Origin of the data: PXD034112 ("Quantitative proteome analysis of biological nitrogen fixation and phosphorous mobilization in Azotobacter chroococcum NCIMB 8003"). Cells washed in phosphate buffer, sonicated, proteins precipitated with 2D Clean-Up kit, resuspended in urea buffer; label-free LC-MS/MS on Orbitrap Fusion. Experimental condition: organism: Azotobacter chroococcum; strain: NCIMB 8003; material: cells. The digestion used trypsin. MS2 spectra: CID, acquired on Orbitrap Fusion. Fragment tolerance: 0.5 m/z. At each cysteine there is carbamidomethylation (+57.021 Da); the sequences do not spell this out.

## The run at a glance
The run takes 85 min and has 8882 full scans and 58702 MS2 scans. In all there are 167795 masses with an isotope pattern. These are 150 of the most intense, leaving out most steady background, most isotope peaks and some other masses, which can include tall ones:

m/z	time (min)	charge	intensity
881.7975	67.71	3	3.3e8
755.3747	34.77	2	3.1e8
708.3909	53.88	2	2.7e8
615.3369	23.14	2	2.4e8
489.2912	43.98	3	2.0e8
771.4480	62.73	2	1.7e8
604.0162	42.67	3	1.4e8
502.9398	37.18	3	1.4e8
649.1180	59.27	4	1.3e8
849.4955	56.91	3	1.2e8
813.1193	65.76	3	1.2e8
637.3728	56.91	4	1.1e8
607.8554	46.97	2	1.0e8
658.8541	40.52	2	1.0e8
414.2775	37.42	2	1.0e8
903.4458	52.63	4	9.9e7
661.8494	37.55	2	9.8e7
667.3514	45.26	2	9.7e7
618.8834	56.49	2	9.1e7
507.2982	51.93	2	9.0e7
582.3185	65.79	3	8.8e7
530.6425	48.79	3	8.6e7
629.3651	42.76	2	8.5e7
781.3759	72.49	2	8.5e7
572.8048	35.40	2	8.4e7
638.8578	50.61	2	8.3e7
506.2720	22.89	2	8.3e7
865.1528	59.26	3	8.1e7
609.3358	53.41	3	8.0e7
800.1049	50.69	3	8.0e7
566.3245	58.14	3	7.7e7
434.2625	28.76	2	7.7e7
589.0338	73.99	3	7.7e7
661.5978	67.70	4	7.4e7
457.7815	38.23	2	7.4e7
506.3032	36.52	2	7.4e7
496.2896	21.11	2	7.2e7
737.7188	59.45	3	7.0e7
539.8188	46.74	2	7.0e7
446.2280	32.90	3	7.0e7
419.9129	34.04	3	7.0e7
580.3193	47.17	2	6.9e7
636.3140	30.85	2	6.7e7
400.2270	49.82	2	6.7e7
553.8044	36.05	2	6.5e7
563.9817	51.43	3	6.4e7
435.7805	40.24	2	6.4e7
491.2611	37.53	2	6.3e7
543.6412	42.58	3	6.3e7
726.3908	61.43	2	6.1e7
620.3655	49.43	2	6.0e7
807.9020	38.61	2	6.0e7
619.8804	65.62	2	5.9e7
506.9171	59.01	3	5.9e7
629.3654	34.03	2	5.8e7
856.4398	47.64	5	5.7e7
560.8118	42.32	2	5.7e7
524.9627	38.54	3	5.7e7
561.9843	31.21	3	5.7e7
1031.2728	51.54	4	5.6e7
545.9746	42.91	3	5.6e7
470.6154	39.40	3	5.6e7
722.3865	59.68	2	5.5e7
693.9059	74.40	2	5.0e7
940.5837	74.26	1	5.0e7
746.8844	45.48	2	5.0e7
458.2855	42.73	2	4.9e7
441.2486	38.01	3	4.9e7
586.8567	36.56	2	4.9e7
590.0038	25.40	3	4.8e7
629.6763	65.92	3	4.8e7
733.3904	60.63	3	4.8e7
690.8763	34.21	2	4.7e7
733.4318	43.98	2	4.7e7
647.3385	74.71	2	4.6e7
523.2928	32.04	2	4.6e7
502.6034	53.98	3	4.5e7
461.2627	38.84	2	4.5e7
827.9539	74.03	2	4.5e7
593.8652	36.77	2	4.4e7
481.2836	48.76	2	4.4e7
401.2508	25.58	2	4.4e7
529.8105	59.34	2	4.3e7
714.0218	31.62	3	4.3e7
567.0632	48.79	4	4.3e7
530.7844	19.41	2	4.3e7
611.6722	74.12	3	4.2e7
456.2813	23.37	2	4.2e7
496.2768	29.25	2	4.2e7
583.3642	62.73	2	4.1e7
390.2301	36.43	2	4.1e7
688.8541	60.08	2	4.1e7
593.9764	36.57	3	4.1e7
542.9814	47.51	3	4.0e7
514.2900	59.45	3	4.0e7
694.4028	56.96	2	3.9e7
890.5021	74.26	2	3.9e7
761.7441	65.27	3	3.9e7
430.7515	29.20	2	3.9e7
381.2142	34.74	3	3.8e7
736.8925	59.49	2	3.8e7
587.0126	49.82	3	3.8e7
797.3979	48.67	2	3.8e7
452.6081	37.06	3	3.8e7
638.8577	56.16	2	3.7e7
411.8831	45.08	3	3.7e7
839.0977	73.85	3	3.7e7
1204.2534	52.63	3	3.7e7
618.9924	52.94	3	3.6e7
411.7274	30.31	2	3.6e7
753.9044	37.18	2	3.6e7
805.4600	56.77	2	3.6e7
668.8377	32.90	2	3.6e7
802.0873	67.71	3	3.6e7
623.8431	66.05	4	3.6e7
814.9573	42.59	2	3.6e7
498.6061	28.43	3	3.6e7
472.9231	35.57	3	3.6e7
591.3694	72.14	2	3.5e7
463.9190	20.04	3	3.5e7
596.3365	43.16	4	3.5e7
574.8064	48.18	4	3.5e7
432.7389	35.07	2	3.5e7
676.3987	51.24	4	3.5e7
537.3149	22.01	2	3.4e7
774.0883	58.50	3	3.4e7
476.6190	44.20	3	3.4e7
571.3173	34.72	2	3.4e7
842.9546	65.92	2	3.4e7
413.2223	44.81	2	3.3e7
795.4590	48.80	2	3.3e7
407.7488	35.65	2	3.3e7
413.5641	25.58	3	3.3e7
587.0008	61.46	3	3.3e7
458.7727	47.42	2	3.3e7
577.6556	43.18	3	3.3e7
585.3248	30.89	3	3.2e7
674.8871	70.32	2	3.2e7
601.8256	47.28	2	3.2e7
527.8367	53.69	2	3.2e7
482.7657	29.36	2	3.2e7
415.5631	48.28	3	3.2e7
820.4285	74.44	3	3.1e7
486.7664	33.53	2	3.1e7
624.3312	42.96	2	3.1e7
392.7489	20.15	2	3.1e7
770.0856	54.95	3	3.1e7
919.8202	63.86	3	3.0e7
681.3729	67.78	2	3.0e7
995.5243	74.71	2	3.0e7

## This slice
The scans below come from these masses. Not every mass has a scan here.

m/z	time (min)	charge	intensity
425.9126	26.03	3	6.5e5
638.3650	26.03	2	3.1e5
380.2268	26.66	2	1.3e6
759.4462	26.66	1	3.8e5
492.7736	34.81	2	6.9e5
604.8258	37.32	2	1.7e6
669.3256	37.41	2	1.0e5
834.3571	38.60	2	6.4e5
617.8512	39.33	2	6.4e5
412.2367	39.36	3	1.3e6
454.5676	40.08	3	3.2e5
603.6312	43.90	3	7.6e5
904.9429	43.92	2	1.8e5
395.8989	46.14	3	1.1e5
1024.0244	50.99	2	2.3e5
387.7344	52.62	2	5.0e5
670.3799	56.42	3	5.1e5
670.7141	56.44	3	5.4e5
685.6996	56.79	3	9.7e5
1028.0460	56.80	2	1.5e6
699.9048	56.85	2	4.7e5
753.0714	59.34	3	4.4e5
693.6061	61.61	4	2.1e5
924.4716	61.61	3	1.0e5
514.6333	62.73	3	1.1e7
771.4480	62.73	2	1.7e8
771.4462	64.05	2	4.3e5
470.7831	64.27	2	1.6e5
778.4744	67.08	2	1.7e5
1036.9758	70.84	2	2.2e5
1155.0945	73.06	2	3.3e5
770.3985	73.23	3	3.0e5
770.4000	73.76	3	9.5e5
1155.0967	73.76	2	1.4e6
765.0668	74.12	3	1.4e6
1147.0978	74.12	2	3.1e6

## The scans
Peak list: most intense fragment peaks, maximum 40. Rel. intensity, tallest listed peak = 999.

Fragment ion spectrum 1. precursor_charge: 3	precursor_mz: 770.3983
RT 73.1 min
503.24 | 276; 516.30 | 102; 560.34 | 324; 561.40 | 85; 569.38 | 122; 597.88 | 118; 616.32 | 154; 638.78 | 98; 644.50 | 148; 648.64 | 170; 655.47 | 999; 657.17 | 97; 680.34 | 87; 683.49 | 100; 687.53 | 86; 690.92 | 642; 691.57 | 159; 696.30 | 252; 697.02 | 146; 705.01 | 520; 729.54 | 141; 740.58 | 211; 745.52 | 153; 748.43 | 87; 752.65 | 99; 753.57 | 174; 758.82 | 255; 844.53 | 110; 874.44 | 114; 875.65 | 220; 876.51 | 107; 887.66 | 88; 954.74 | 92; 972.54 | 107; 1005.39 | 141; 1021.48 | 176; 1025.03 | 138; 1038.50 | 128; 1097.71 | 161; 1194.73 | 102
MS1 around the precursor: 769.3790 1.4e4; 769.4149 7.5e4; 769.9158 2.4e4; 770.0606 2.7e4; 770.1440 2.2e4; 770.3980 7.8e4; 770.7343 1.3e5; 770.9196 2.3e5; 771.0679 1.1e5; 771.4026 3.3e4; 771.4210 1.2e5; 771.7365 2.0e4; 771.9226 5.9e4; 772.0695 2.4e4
Sequence: M[Oxidation]LSIVPLM[Oxidation]SGGGLFETGAGGSAPK 0.90
Peak labels:
560.34 b5+
875.65 y19++
1021.48 y11+
745.52 y9+
644.50 y8+ or y15-H2O++
697.02 y16++
874.44 y10+
516.30 y6+
954.74 b20++
561.40 b5+ isotope

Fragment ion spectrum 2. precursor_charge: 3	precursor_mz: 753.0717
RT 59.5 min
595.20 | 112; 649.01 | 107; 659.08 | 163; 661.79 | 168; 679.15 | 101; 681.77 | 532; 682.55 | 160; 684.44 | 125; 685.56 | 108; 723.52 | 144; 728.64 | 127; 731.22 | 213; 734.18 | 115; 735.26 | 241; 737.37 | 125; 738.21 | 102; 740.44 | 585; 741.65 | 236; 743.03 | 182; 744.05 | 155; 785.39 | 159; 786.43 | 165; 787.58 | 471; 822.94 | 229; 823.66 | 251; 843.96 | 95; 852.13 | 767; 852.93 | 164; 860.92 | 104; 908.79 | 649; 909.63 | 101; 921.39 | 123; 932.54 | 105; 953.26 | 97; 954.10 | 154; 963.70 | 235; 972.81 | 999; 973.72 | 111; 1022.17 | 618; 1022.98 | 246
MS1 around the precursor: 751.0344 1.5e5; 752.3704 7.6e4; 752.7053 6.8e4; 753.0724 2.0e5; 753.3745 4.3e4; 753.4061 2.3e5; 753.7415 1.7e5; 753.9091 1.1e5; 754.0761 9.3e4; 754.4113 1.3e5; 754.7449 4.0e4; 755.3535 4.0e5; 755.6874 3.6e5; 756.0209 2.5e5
Sequence: TLVQLEAGEFDRLPGHTFAR 0.90
Peak labels:
972.81 y17++
852.13 y15++
908.79 y16++
1022.17 y18++
681.77 y18+++
787.58 y14++
659.08 y11++
785.39 y7+
723.52 y12++
737.37 b7-H2O+ or b13++
684.44 b6+

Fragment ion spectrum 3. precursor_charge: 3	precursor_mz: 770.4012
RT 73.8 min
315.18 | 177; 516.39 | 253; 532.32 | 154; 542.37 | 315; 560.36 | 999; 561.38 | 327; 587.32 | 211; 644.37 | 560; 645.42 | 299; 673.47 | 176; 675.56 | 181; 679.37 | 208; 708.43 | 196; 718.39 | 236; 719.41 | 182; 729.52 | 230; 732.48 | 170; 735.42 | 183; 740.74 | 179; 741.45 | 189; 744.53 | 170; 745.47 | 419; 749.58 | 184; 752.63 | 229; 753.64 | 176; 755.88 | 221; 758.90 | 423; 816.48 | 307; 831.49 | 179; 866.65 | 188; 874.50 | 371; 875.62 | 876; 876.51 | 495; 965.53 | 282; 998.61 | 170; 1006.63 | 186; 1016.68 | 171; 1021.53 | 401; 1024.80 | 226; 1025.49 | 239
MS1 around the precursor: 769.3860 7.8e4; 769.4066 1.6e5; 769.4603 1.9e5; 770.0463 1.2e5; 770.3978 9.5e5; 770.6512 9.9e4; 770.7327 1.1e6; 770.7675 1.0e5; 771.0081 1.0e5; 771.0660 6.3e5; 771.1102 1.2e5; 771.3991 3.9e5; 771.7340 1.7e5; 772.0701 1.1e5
Same precursor as scan 1. Recurring here: that scan's b5+, y6+, y9+, y10+, y11+ and y19++.
Sequence: M[Oxidation]LSIVPLM[Oxidation]SGGGLFETGAGGSAPK 0.90
Peak labels:
560.36 b5+
875.62 y19++
644.37 y8+
745.47 y9+
1021.53 y11+
874.50 y10+
561.38 b5+ isotope
542.37 b5-H2O+
645.42 y8+ isotope
516.39 y6+
718.39 b14++
587.32 y7+
866.65 y19-H2O++
315.18 y3+
532.32 a5+

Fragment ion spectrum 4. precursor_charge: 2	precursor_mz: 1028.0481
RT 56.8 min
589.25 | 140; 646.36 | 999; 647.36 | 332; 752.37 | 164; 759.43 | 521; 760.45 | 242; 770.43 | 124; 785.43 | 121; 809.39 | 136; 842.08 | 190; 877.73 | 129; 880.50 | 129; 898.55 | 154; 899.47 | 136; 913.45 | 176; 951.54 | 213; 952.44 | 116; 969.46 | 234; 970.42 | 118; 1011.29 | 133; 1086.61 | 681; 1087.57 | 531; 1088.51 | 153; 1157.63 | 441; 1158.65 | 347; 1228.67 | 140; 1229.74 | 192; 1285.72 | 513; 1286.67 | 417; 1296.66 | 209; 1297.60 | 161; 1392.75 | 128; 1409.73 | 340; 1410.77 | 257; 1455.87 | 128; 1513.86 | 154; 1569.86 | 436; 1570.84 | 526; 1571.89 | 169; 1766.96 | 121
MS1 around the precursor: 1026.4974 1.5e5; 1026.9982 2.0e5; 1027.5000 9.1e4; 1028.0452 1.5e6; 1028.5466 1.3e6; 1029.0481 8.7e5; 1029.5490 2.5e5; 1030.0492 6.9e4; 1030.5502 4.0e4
Sequence: TEAAIGGGLGAAGGNVIGNSVGGR 0.99
Peak labels:
646.36 y7+
1086.61 y12+
1087.57 y12+ isotope
1570.84 y19+ isotope
759.43 y8+
1285.72 y15+
1157.63 y13+
1569.86 y19+
1286.67 y15+ isotope
1158.65 y13+ isotope
1409.73 b17+
647.36 y7+ isotope
1410.77 b17+ isotope
760.45 y8+ isotope
969.46 b12+
951.54 b12-H2O+
1296.66 b16+
842.08 y20++
752.37 b9-H2O+
1297.60 b16+ isotope
898.55 b11+
1228.67 y14+
589.25 y6+
809.39 b10-H2O+
877.73 y21++
880.50 b11-H2O+
1455.87 y17+
1392.75 b17-NH3+
770.43 b9+
785.43 y19++
1766.96 b21+
970.42 b12+ isotope
952.44 b12-H2O+ isotope

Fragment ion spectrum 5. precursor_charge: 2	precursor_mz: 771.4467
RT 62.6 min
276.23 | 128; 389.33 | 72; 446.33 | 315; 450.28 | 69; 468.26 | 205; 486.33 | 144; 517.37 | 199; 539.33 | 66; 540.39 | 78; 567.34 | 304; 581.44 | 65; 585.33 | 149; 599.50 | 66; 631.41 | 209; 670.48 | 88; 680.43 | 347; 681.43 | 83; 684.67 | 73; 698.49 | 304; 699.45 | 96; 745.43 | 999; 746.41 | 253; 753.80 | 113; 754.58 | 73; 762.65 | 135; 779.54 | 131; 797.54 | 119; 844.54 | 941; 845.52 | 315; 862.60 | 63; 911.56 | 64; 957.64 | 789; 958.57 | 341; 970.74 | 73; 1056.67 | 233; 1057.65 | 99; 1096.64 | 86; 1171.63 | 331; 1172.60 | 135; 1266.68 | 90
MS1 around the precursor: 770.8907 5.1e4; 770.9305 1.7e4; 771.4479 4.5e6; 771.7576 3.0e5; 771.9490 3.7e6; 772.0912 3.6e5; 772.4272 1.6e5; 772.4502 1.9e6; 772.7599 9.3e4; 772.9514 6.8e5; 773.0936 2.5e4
Sequence: VGTIDVLVNNAGITR 0.99
Peak labels:
745.43 y7+
844.54 y8+
957.64 y9+
680.43 b7-H2O+
958.57 y9+ isotope
1171.63 y11+
446.33 y4+
845.52 y8+ isotope
567.34 b6-H2O+
698.49 b7+
746.41 y7+ isotope
1056.67 y10+
631.41 y6+
468.26 b5-H2O+
517.37 y5+
585.33 b6+
486.33 b5+
1172.60 y11+ isotope
762.65 p-H2O++
779.54 b8-H2O+
276.23 y2+
797.54 b8+
1057.65 y10+ isotope
699.45 b7+ isotope
1266.68 b13+
670.48 a7+
1096.64 b11+
681.43 b7-H2O+ isotope
389.33 y3+
911.56 b9+

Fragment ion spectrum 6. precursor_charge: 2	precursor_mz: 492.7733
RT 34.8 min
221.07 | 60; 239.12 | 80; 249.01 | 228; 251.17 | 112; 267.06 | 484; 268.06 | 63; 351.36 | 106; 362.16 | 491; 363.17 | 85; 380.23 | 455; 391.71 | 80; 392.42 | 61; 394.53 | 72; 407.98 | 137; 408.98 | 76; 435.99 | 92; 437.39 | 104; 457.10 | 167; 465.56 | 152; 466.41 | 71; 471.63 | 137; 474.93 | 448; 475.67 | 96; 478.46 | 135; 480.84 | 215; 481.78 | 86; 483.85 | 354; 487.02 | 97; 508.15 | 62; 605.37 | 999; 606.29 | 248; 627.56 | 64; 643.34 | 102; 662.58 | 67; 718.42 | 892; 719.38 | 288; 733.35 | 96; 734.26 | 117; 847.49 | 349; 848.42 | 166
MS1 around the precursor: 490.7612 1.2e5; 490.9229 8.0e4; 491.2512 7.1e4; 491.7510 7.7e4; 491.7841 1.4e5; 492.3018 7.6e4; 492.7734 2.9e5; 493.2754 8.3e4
Sequence: HELPGLYR 0.99
Peak labels:
605.37 y5+
718.42 y6+
362.16 b3-H2O+
267.06 b2+
380.23 b3+
483.85 p-H2O++
847.49 y7+
719.38 y6+ isotope
606.29 y5+ isotope
848.42 y7+ isotope
363.17 b3-H2O+ isotope
239.12 a2+

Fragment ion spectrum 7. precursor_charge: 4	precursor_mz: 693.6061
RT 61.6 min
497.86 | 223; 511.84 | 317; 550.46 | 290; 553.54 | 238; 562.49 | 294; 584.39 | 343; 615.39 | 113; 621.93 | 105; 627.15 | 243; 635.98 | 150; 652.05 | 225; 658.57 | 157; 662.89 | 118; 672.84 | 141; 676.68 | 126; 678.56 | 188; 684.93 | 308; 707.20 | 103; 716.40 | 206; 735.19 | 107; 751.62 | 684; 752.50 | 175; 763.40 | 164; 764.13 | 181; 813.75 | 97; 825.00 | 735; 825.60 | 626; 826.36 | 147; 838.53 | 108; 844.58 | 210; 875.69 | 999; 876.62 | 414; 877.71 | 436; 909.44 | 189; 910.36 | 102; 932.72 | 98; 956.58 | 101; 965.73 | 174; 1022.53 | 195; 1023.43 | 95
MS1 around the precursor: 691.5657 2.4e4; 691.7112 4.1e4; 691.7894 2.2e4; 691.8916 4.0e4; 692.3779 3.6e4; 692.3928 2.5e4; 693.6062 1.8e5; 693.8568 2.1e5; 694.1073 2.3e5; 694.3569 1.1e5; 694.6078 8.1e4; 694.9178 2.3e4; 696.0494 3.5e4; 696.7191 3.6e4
Sequence: AAVGDHDENITFAQCEAIIGKELAAK 0.90
Peak labels:
875.69 y16++
825.00 y15++
751.62 y14++
584.39 y16+++
511.84 b10++
562.49 b11++
652.05 y12++
716.40 y7+
1022.53 b10+
909.44 b9+
635.98 b12++
621.93 y17+++
910.36 b9+ isotope
1023.43 b10+ isotope

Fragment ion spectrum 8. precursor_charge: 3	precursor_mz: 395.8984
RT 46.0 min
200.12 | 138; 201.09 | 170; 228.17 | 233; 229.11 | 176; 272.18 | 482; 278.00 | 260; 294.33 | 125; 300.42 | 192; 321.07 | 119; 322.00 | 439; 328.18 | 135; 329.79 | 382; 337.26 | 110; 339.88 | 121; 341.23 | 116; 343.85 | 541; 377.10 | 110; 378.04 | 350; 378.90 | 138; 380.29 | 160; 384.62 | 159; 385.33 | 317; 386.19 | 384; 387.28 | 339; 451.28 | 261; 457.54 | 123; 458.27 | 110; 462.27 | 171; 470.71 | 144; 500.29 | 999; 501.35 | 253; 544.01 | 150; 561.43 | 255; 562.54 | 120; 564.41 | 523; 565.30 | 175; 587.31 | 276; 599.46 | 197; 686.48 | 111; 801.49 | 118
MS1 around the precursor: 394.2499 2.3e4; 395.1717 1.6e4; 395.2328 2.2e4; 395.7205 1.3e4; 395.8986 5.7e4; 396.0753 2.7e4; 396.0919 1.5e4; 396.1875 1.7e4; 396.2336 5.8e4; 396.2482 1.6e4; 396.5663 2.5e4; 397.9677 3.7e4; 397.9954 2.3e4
Sequence: VKVMEVDIPR 0.99
Peak labels:
500.29 y4+
343.85 b6++
272.18 y2+
385.33 y3+
587.31 b5+
501.35 y4+ isotope
228.17 b2+
599.46 y5+
300.42 y5++
544.01 y9++
200.12 a2+
294.33 b5++
801.49 b7+
686.48 b6+
458.27 b4+

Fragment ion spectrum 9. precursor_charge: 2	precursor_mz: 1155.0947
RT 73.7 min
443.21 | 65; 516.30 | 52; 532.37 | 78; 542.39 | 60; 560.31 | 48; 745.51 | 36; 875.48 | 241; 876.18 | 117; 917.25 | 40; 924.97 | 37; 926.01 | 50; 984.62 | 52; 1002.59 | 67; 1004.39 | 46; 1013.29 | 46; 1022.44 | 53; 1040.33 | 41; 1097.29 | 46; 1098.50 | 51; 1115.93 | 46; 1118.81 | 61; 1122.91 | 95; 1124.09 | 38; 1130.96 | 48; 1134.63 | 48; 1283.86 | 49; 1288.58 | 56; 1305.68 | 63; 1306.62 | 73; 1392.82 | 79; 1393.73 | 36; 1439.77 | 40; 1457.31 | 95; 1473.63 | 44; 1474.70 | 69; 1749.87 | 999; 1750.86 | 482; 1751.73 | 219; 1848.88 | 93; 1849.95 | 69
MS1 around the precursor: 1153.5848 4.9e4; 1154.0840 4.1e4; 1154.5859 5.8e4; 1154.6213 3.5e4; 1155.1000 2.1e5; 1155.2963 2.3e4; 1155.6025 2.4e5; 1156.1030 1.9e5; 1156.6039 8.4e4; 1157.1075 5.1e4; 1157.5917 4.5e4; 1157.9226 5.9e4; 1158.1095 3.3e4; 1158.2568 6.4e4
The same neutral mass as scan 1, in a different charge state. Shared peaks include that scan's b5+, y6+, y9+ and y19++.
Sequence: M[Oxidation]LSIVPLM[Oxidation]SGGGLFETGAGGSAPK 0.90
Peak labels:
1749.87 y19+
1750.86 y19+ isotope
875.48 y19++
1848.88 y20+
1392.82 y16+
532.37 a5+
1849.95 y20+ isotope
443.21 b4-H2O+
1305.68 y15+
1118.81 b11+
542.39 b5-H2O+
516.30 y6+
560.31 b5+
1134.63 y12+
924.97 y20++
745.51 y9+
1393.73 y16+ isotope

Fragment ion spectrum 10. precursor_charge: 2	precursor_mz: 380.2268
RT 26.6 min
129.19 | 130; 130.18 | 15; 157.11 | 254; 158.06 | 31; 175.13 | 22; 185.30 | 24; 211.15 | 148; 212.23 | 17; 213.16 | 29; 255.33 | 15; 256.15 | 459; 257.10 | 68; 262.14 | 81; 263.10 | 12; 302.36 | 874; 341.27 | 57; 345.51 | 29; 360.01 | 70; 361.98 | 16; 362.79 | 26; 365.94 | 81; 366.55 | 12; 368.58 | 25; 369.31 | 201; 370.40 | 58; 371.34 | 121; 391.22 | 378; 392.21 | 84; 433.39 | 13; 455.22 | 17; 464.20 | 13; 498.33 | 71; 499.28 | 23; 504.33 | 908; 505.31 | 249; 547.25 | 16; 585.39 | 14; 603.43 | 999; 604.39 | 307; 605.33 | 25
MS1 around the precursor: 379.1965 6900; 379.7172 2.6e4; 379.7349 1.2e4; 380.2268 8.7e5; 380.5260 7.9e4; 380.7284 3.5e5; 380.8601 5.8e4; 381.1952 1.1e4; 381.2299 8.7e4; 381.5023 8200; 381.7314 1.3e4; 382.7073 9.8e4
Sequence: GVVIESR 0.99
Peak labels:
603.43 y5+
504.33 y4+
302.36 y5++
256.15 b3+
391.22 y3+
604.39 y5+ isotope
157.11 b2+
505.31 y4+ isotope
369.31 b4+
129.19 a2+
371.34 p-H2O++
392.21 y3+ isotope
262.14 y2+
498.33 b5+
370.40 b4+ isotope
341.27 a4+
499.28 b5+ isotope
175.13 y1+

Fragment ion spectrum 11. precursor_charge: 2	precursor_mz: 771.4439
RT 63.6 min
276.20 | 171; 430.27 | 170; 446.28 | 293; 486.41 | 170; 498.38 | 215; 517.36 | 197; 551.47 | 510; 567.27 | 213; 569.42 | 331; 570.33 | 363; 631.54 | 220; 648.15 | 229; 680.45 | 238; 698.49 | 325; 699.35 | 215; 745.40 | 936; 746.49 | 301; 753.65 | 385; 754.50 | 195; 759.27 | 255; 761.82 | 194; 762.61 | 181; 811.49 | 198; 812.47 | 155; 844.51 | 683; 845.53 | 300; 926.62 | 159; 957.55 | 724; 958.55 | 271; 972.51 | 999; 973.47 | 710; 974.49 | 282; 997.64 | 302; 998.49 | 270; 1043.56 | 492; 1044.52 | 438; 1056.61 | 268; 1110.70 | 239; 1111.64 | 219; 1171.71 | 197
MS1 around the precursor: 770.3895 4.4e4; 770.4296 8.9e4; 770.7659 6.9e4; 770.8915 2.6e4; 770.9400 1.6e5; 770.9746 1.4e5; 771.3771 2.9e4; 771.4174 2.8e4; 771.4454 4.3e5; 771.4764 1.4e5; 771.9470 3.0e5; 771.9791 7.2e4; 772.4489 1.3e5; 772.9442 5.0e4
Same precursor as scan 5. Shared peaks include that scan's y4+, y5+, y6+, y7+, y8+, y9+, y10+ and y11+.
Sequence: VGTIDVLVNNAGITR 0.99
Peak labels:
745.40 y7+
957.55 y9+
844.51 y8+
698.49 b7+
746.49 y7+ isotope
845.53 y8+ isotope
446.28 y4+
958.55 y9+ isotope
1056.61 y10+
680.45 b7-H2O+
631.54 y6+
567.27 b6-H2O+
1171.71 y11+
517.36 y5+
276.20 y2+
486.41 b5+

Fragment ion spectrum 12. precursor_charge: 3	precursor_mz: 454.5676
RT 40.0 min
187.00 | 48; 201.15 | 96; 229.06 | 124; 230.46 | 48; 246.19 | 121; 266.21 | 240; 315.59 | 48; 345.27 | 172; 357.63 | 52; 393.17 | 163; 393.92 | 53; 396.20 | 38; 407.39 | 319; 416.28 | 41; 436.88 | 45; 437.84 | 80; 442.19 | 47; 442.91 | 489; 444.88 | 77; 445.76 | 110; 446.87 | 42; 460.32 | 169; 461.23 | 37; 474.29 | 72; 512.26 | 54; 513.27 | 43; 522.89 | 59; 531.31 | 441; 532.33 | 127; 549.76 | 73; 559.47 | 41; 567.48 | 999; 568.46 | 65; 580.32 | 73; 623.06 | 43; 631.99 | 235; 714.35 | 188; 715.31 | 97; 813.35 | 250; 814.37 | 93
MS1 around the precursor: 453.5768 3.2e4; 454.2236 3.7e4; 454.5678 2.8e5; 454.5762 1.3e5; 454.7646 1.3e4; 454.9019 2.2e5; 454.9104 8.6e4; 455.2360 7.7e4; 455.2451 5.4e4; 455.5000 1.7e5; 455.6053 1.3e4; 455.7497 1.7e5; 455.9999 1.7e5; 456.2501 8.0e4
Sequence: EDDKPFVADVAR 0.98
Peak labels:
442.91 b8-H2O++
531.31 y5+
407.39 b7-H2O++
813.35 b7-H2O+
266.21 y5++
714.35 b6-H2O+
345.27 y3+
460.32 y4+
532.33 y5+ isotope
229.06 y2-NH3+
246.19 y2+
715.31 b6-H2O+ isotope
814.37 b7-H2O+ isotope
437.84 y8++
442.19 y4-H2O+
416.28 b7++
461.23 y4+ isotope

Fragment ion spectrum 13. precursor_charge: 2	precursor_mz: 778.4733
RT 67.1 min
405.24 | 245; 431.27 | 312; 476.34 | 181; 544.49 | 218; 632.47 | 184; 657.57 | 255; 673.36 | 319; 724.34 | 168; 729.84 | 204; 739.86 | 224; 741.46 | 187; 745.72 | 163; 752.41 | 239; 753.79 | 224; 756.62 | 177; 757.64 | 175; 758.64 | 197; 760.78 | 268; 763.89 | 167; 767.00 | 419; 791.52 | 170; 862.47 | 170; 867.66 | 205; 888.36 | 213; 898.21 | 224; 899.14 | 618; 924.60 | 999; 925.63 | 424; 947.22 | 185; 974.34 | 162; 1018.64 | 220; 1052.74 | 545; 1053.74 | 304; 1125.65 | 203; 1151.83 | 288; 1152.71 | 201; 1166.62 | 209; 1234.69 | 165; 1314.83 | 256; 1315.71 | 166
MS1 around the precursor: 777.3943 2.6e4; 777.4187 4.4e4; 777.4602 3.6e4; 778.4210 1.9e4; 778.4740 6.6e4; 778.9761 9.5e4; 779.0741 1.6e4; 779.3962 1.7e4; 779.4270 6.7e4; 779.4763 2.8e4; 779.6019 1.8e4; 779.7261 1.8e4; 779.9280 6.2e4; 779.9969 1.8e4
Sequence: LQYVQGPLLIAVNK 0.99
Peak labels:
924.60 y9+
1052.74 y10+
925.63 y9+ isotope
431.27 y4+
1053.74 y10+ isotope
1151.83 y11+
1314.83 y12+
657.57 y6+
405.24 b3+
544.49 y5+
867.66 y8+
1125.65 b10+
1152.71 y11+ isotope
632.47 b5+
476.34 a4+
1315.71 y12+ isotope

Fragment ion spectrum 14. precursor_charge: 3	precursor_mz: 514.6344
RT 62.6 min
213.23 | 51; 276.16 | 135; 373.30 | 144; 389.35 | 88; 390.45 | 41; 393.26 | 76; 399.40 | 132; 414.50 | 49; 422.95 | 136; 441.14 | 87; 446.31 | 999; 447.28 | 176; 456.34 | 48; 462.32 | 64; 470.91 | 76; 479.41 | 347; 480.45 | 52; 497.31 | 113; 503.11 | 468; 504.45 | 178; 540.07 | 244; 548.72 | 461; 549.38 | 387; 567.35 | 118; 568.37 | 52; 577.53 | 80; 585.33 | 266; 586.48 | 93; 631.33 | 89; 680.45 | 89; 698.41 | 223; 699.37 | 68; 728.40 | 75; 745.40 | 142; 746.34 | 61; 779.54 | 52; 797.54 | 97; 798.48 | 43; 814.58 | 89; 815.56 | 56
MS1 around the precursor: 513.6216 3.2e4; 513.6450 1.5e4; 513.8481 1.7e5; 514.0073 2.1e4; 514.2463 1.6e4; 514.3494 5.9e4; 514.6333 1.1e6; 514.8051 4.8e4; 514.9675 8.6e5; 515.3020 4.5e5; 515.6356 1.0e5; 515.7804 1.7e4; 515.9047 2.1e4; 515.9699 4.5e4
The same neutral mass as scan 5, at another charge and at about the same time. Shared peaks include scan 5's b6+, b7+, b8+, y2+, y3+, y4+, y6+ and y7+.
Sequence: VGTIDVLVNNAGITR 0.99
Peak labels:
446.31 y4+
548.72 b11++
479.41 y9++
585.33 b6+
698.41 b7+
504.45 b10-H2O++
447.28 y4+ isotope
373.30 y7++
745.40 y7+
422.95 y8++
276.16 y2+
399.40 b8++
567.35 b6-H2O+
797.54 b8+
631.33 y6+
680.45 b7-H2O+
389.35 y3+
577.53 b12++ or y11-H2O++
728.40 y7-NH3+
699.37 b7+ isotope
746.34 y7+ isotope
779.54 b8-H2O+
456.34 b9++
798.48 b8+ isotope

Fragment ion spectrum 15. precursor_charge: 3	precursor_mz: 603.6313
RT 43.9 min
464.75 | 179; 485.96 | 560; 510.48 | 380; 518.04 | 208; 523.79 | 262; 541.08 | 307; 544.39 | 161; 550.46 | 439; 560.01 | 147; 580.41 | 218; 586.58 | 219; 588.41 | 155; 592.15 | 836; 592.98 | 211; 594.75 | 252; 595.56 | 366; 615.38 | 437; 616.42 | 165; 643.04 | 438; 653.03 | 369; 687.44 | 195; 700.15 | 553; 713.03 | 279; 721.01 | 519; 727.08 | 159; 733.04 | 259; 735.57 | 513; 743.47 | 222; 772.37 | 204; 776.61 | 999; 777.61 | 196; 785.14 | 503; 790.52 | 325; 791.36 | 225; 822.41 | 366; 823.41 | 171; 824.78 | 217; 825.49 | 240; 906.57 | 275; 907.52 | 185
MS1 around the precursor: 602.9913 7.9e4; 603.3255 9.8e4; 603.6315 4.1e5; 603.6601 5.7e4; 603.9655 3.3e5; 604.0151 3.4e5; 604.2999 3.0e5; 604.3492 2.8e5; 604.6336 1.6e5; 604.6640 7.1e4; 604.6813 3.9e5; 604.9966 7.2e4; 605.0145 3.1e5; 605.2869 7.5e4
Sequence: CPSCDAVLYKPELEK 0.99
Peak labels:
776.61 y13++
550.46 y14+++
615.38 y5+
510.48 y8++
653.03 y11++
595.56 y10++
790.52 b7+
906.57 y7+
733.04 y12++
743.47 y6+
772.37 b7-H2O+
907.52 y7+ isotope
616.42 y5+ isotope
560.01 y9++

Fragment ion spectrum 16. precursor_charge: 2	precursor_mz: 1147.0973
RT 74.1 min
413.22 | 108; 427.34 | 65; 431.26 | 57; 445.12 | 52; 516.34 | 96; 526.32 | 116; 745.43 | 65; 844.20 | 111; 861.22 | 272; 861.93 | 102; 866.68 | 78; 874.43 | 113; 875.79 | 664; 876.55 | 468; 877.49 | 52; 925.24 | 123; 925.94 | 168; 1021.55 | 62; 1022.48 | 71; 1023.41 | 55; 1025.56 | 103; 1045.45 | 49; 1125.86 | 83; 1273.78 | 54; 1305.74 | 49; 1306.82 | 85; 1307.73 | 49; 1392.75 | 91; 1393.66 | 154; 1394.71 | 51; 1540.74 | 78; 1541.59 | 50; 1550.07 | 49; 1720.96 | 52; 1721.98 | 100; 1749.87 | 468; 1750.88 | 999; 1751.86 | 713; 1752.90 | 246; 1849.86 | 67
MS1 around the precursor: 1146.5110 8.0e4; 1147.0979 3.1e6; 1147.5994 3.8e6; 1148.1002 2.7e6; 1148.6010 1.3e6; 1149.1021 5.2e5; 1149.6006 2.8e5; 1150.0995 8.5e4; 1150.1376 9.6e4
Compared with scan 1, the neutral mass is about 15.99 Da lighter. Shared peaks include scan 1's y6+, y9+, y10+, y11+ and y19++.
Sequence: MLSIVPLM[Oxidation]SGGGLFETGAGGSAPK 0.90
Peak labels:
875.79 y19++
1749.87 y19+
925.24 y20++
526.32 b5-H2O+
874.43 y10+
516.34 y6+
1392.75 y16+
866.68 y19-H2O++
427.34 b4-H2O+
745.43 y9+
1021.55 y11+
445.12 b4+
1305.74 y15+
1045.45 b10+

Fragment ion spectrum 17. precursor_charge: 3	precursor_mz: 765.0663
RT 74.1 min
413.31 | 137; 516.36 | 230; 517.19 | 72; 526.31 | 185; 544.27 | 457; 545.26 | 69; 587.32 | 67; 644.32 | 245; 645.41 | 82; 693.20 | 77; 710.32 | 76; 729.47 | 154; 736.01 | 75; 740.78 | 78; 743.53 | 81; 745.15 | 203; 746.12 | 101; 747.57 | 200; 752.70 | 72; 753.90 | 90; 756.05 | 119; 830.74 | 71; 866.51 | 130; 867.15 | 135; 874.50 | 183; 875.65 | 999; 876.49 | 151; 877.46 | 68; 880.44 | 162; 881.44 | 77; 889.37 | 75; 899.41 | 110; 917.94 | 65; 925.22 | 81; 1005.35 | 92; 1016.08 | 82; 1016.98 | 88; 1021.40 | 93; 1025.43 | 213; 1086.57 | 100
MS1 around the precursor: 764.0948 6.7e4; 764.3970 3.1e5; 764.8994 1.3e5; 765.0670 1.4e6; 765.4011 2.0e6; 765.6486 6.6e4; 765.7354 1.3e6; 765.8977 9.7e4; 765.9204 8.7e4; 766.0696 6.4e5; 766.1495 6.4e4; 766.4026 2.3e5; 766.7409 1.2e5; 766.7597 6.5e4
Same neutral mass as scan 16, in a different charge state and at about the same time. Recurring here: scan 16's y6+, y9+, y10+, y11+, y19++ and y20++.
Sequence: MLSIVPLM[Oxidation]SGGGLFETGAGGSAPK 0.90
Peak labels:
875.65 y19++
544.27 b5+
644.32 y8+
516.36 y6+
1025.43 b22++ or y22++
745.15 y9+
526.31 b5-H2O+
874.50 y10+
880.44 b18-H2O++
866.51 y19-H2O++
746.12 y9+ isotope
1021.40 y11+
645.41 y8+ isotope
925.22 y20++
710.32 b14++
889.37 b18++
517.19 y6+ isotope
545.26 b5+ isotope
587.32 y7+
917.94 b19++

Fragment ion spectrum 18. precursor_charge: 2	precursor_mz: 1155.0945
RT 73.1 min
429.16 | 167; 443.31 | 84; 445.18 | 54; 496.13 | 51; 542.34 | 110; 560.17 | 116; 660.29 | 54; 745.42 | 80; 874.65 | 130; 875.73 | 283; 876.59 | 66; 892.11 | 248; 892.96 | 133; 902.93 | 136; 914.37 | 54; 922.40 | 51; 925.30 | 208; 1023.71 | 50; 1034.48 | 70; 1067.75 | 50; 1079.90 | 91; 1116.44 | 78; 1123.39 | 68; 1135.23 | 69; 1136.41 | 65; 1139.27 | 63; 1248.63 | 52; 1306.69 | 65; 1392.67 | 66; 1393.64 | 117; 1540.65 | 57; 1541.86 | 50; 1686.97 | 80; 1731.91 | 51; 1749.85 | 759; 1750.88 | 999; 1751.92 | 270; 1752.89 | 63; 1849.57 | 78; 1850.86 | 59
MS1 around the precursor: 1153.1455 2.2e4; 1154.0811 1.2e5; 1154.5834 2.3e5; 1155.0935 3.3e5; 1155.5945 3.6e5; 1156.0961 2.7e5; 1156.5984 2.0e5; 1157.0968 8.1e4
The same precursor as scan 9. The peaks in common include scan 9's b5+, y9+, y16+, y19+, y19++ and y20++.
Sequence: M[Oxidation]LSIVPLM[Oxidation]SGGGLFETGAGGSAPK 0.90
Peak labels:
1750.88 y19+ isotope
1749.85 y19+
875.73 y19++
925.30 y20++
560.17 b5+
542.34 b5-H2O+
443.31 b4-H2O+
745.42 y9+
1116.44 y12-H2O+
1392.67 y16+
1850.86 b19+
1248.63 y14+
1731.91 y19-H2O+

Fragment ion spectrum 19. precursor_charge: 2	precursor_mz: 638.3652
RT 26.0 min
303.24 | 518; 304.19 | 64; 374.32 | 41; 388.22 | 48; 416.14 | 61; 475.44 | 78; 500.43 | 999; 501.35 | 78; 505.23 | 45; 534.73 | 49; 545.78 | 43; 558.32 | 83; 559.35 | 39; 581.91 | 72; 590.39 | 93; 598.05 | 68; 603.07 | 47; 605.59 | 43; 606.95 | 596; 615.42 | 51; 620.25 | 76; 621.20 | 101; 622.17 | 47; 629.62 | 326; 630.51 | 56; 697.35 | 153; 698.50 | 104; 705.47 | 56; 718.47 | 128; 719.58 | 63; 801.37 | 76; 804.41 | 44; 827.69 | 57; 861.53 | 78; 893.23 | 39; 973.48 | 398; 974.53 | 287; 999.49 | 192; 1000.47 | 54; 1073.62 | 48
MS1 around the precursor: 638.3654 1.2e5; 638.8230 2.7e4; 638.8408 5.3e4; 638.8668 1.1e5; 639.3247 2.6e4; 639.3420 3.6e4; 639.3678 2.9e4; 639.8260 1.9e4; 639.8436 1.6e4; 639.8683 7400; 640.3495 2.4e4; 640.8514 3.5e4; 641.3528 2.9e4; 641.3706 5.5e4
Sequence: YLPAIKDGDKR 0.99
Peak labels:
500.43 y9++
303.24 y2+
973.48 b9+
629.62 p-H2O++
974.53 b9+ isotope
999.49 y9+
718.47 y6+
590.39 y5+
558.32 b5+
475.44 y4+
801.37 b7+
719.58 y6+ isotope
1000.47 y9+ isotope
1073.62 a10+
374.32 b3+
559.35 b5+ isotope

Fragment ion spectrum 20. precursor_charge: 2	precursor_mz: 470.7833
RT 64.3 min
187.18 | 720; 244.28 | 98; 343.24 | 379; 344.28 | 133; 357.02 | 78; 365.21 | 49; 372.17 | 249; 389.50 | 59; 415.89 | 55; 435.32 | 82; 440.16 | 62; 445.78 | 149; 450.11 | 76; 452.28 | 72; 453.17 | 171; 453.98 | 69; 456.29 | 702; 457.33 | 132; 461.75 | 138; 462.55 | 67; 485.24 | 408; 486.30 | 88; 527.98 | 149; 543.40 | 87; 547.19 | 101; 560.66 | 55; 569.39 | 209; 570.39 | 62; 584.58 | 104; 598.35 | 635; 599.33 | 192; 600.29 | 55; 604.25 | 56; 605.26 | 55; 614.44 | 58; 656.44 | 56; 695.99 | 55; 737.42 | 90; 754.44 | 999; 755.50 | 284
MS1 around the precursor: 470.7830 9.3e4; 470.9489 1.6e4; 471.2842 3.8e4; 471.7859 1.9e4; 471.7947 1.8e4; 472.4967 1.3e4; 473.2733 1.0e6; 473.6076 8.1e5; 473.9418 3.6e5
Sequence: ASNVILGVPA 0.90
Peak labels:
754.44 b8+
187.18 y2+
456.29 y5+
598.35 b6+
485.24 b5+
343.24 y4+
755.50 b8+ isotope
372.17 b4+
569.39 y6+
599.33 b6+ isotope
461.75 p-H2O++
457.33 y5+ isotope
737.42 b8-NH3+
486.30 b5+ isotope

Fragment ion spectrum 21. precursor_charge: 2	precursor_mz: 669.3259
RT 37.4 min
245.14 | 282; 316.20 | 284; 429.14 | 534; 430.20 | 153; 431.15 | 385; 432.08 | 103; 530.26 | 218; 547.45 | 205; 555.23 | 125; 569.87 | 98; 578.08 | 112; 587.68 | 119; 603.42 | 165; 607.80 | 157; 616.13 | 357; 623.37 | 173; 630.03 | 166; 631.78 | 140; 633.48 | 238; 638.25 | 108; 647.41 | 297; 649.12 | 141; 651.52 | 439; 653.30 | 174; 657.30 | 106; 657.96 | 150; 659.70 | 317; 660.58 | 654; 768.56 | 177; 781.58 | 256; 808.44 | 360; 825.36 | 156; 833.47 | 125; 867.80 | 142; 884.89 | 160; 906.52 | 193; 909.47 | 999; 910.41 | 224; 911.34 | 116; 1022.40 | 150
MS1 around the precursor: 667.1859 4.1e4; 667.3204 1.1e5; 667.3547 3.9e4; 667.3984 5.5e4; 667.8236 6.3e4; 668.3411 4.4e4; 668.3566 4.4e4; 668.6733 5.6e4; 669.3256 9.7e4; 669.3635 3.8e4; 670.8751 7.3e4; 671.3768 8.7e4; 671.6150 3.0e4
Sequence: DEAITGQSEM[Oxidation]LK 0.99
Peak labels:
909.47 y8+
660.58 p-H2O++
429.14 b4+
808.44 y7+
316.20 b3+
245.14 b2+
910.41 y8+ isotope
530.26 b5+
547.45 y10++
623.37 y5+
430.20 b4+ isotope

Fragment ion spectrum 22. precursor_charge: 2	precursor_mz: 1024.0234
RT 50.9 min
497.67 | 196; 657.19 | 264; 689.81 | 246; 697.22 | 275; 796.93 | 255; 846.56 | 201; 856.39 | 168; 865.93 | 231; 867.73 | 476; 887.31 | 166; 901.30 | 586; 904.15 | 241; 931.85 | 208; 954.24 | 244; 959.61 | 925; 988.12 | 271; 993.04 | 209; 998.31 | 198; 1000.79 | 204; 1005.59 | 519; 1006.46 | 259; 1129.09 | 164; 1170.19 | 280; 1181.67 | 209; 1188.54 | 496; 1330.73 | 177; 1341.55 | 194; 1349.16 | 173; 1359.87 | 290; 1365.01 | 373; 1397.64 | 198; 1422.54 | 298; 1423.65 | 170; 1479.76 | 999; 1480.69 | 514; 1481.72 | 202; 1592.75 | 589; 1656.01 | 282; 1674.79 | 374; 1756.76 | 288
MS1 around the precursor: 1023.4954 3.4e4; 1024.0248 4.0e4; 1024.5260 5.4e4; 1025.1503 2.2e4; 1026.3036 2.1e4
Sequence: GALGGVLGSM[Oxidation]GTENVQGEVQK 0.90
Peak labels:
1479.76 y14+
1592.75 y15+
901.30 y8+
1480.69 y14+ isotope
1188.54 y11+
1674.79 y16-NH3+
1422.54 y13+
1359.87 b15+
796.93 y15++
865.93 y17-H2O++
846.56 y16++
1341.55 b15-H2O+
1423.65 y13+ isotope

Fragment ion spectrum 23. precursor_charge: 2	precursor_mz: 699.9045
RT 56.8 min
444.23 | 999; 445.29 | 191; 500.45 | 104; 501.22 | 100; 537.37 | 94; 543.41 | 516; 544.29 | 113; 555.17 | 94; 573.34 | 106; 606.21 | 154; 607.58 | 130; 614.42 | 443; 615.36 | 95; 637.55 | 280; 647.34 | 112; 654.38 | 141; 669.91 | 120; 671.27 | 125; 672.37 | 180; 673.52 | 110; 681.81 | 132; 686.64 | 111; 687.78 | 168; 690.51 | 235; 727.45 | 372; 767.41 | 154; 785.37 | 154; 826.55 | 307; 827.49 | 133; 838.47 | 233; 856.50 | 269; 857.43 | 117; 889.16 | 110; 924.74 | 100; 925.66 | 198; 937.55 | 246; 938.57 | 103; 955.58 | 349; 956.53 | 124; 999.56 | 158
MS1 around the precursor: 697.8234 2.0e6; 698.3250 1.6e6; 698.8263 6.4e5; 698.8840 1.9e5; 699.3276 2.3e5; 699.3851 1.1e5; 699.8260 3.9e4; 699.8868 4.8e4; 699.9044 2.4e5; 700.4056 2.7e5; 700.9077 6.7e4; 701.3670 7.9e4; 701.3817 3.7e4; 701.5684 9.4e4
Sequence: TSVGEVVLAVPAEK 0.99
Peak labels:
444.23 y4+
543.41 y5+
614.42 y6+
727.45 y7+
955.58 b10+
826.55 y8+
856.50 b9+
937.55 b10-H2O+
838.47 b9-H2O+
925.66 y9+
445.29 y4+ isotope
672.37 b7+
785.37 b8+
767.41 b8-H2O+
654.38 b7-H2O+
827.49 y8+ isotope
956.53 b10+ isotope
857.43 b9+ isotope
544.29 y5+ isotope
573.34 b6+
938.57 b10-H2O+ isotope
615.36 y6+ isotope

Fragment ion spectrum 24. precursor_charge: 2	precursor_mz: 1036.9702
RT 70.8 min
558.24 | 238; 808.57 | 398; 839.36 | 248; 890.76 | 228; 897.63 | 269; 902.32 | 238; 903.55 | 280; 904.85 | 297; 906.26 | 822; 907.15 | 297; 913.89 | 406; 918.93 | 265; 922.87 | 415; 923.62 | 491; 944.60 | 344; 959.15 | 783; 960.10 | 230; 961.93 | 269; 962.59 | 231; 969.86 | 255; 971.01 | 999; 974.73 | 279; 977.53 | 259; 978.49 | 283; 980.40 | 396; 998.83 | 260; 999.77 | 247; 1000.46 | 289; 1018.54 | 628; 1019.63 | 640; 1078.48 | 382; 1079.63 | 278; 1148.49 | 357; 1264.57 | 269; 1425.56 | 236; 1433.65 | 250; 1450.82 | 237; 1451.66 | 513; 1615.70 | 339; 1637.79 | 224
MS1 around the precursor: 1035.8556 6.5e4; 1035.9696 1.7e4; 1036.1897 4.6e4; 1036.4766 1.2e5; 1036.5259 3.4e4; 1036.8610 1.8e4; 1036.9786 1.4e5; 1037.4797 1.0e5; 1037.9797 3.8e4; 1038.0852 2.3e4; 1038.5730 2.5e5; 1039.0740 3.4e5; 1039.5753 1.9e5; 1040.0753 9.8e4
Sequence: GYAGSWGEWGNHPDTPVEL at M+1 0.55
Peak labels:
971.01 b18++
808.57 b15++ or b8+
1078.48 y10+
1615.70 b15+
1079.63 y10+ isotope
1264.57 y11+
1433.65 y13-NH3+
558.24 y5+
1450.82 y13+
890.76 y16++

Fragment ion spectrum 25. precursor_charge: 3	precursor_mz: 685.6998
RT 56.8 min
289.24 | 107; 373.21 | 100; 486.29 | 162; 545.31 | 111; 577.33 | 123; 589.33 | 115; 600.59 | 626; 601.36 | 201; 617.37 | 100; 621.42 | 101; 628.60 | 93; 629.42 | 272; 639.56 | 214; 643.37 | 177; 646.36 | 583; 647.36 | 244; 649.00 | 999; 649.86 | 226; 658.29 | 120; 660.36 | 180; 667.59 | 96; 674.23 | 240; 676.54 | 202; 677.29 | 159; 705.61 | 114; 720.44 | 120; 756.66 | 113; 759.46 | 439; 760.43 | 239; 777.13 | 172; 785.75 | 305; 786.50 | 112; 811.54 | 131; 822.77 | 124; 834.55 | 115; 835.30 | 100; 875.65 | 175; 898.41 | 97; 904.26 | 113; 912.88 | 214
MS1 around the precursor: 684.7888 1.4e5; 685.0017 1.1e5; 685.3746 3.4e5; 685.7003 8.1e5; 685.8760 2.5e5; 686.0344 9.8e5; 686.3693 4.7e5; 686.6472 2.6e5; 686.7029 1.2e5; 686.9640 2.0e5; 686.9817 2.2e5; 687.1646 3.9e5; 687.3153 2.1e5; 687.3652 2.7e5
Same neutral mass as scan 4, in a different charge state and at about the same time. The peaks in common include that scan's b11+, y6+, y7+, y8+ and y19++.
Sequence: TEAAIGGGLGAAGGNVIGNSVGGR 0.90
Peak labels:
649.00 b16++
600.59 b7+
646.36 y7+
759.46 y8+
785.75 y19++
629.42 y7-NH3+ or a8+
647.36 y7+ isotope
760.43 y8+ isotope
912.88 y22++ or b22++
643.37 y15++
486.29 b5+
834.55 b20++
589.33 y6+
705.61 b17++
289.24 y3+
373.21 b4+
898.41 b11+

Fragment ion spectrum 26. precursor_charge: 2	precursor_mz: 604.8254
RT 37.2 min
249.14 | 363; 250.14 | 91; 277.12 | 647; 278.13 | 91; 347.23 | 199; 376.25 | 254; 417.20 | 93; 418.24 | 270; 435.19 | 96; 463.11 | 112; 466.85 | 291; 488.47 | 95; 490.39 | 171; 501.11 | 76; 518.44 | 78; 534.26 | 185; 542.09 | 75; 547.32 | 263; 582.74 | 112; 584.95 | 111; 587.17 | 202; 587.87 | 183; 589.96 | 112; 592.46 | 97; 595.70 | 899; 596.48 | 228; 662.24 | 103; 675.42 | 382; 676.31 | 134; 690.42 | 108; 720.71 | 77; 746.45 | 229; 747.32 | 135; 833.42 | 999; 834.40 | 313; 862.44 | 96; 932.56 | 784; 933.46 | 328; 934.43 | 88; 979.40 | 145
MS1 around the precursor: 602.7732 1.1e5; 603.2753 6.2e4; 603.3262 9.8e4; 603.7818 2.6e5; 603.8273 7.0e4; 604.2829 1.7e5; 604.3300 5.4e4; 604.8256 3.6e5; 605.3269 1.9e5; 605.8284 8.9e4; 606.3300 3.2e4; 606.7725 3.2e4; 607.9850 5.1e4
Sequence: YLVSAQEATAR 0.99
Peak labels:
833.42 y8+
595.70 p-H2O++
932.56 y9+
277.12 b2+
675.42 y6+
249.14 a2+
933.46 y9+ isotope
834.40 y8+ isotope
466.85 y9++
418.24 y4+
547.32 y5+
376.25 b3+
746.45 y7+
347.23 y3+
534.26 b5+
747.32 y7+ isotope
676.31 y6+ isotope
662.24 b6+
435.19 a4+
862.44 b8+
417.20 y8++

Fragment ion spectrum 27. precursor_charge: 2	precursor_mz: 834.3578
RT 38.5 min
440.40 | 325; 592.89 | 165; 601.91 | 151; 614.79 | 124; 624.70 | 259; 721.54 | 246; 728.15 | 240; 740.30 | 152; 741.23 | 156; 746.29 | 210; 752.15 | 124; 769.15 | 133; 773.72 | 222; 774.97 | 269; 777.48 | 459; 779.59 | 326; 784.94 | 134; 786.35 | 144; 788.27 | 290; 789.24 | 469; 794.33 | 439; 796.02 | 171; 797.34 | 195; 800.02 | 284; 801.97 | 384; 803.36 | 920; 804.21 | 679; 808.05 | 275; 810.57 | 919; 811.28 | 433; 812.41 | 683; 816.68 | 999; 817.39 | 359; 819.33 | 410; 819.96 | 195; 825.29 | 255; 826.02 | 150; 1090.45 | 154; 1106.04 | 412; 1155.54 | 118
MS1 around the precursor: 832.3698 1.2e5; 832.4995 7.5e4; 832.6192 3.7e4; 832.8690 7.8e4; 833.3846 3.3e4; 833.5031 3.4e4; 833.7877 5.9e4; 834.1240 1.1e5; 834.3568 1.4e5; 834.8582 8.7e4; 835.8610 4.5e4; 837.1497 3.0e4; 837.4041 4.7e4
Sequence: no reliable match

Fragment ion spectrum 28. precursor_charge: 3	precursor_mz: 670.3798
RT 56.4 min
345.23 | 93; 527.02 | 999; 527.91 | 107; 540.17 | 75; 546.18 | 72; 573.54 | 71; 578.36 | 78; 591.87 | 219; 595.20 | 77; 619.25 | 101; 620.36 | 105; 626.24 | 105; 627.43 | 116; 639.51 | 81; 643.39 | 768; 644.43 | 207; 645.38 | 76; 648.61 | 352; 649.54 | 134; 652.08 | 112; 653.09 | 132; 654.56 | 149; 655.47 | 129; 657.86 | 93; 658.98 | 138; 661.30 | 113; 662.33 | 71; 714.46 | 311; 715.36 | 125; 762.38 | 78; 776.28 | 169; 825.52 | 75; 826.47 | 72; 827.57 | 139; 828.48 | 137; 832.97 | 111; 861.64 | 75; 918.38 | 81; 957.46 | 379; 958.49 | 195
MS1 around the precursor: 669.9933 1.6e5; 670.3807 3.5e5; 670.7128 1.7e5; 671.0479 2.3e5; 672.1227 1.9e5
Sequence: LAKLDSEAEPQLAGQLGIR 0.99
Peak labels:
527.02 y10++
643.39 y6+
957.46 b9+
648.61 b12++
714.46 y7+
644.43 y6+ isotope
958.49 b9+ isotope
776.28 b15++
827.57 y8+
715.36 y7+ isotope
832.97 b16++
345.23 y3+
639.51 b12-H2O++
918.38 b18++
861.64 b17++

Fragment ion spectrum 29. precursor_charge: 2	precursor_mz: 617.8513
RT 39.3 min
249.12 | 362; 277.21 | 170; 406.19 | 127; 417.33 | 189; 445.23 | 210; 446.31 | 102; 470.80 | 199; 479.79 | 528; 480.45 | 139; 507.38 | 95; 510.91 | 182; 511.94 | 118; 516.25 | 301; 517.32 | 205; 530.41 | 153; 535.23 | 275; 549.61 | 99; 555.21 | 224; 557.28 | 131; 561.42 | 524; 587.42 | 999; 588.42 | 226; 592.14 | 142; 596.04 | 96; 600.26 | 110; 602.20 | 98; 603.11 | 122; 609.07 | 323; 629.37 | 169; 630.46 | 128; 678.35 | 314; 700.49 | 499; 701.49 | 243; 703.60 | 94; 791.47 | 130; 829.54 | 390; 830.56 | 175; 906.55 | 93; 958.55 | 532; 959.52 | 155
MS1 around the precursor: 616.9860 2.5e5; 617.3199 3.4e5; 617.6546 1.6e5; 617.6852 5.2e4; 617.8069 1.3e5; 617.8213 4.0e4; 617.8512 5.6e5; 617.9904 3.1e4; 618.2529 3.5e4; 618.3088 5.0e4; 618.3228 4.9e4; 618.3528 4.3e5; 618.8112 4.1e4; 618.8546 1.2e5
Sequence: LYEELGLNKR 0.99
Peak labels:
587.42 y5+
958.55 y8+
479.79 y8++
561.42 y9++
700.49 y6+
829.54 y7+
249.12 a2+
609.07 p-H2O++
535.23 b4+
701.49 y6+ isotope
588.42 y5+ isotope
417.33 y3+
830.56 y7+ isotope
277.21 b2+
959.52 y8+ isotope
530.41 y4+
406.19 b3+
507.38 a4+

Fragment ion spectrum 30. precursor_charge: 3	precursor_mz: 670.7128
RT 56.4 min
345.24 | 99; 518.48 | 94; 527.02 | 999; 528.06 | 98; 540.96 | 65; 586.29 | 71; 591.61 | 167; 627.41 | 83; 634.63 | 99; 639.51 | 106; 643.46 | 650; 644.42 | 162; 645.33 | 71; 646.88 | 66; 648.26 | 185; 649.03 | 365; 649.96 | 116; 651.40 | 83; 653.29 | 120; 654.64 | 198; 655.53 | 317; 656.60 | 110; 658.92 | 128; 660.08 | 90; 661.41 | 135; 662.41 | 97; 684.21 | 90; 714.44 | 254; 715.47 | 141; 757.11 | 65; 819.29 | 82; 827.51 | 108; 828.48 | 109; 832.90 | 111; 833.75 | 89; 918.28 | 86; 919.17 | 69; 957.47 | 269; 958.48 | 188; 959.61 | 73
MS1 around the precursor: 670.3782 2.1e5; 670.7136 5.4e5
Sequence: LAKLDSEAEPQLAGQLGIR at M+1 0.90; or LAKLDSEAEPQ[Deamidated]LAGQLGIR 0.05
Either deamidation, or the instrument picked a heavier isotope.
Peak labels (best match):
527.02 y10++
643.46 y6+
957.47 b9+
714.44 y7+
958.48 b9+ isotope
648.26 b12++
591.61 y11++ or b11++
644.42 y6+ isotope
715.47 y7+ isotope
832.90 b16++
828.48 b8+
827.51 y8+
639.51 b12-H2O++
345.24 y3+
684.21 b13++
918.28 b18++
586.29 y5+

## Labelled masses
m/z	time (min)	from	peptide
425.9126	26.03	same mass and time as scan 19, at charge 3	YLPAIKDGDKR
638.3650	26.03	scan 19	YLPAIKDGDKR
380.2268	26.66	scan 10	GVVIESR
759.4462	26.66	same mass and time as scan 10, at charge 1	GVVIESR
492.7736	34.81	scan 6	HELPGLYR
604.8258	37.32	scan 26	YLVSAQEATAR
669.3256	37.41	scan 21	DEAITGQSEM[Oxidation]LK
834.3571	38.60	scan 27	unknown
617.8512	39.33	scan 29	LYEELGLNKR
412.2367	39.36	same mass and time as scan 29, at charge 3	LYEELGLNKR
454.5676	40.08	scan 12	EDDKPFVADVAR
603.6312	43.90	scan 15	CPSCDAVLYKPELEK
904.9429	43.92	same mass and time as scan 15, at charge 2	CPSCDAVLYKPELEK
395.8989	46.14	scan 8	VKVMEVDIPR
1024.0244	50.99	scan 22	GALGGVLGSM[Oxidation]GTENVQGEVQK
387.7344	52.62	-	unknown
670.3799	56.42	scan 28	LAKLDSEAEPQLAGQLGIR
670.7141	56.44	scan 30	LAKLDSEAEPQLAGQLGIR at M+1
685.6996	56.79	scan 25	TEAAIGGGLGAAGGNVIGNSVGGR
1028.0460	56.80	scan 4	TEAAIGGGLGAAGGNVIGNSVGGR
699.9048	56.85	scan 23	TSVGEVVLAVPAEK
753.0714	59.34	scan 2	TLVQLEAGEFDRLPGHTFAR
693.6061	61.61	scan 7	AAVGDHDENITFAQCEAIIGKELAAK
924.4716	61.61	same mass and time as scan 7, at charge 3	AAVGDHDENITFAQCEAIIGKELAAK
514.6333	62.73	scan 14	VGTIDVLVNNAGITR
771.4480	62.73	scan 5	VGTIDVLVNNAGITR
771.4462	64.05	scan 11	VGTIDVLVNNAGITR
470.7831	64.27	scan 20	ASNVILGVPA
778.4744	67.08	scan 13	LQYVQGPLLIAVNK
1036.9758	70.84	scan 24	GYAGSWGEWGNHPDTPVEL at M+1 (uncertain)
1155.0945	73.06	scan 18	M[Oxidation]LSIVPLM[Oxidation]SGGGLFETGAGGSAPK
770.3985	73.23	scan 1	M[Oxidation]LSIVPLM[Oxidation]SGGGLFETGAGGSAPK
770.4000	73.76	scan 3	M[Oxidation]LSIVPLM[Oxidation]SGGGLFETGAGGSAPK
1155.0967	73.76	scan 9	M[Oxidation]LSIVPLM[Oxidation]SGGGLFETGAGGSAPK
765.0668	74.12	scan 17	MLSIVPLM[Oxidation]SGGGLFETGAGGSAPK
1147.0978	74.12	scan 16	MLSIVPLM[Oxidation]SGGGLFETGAGGSAPK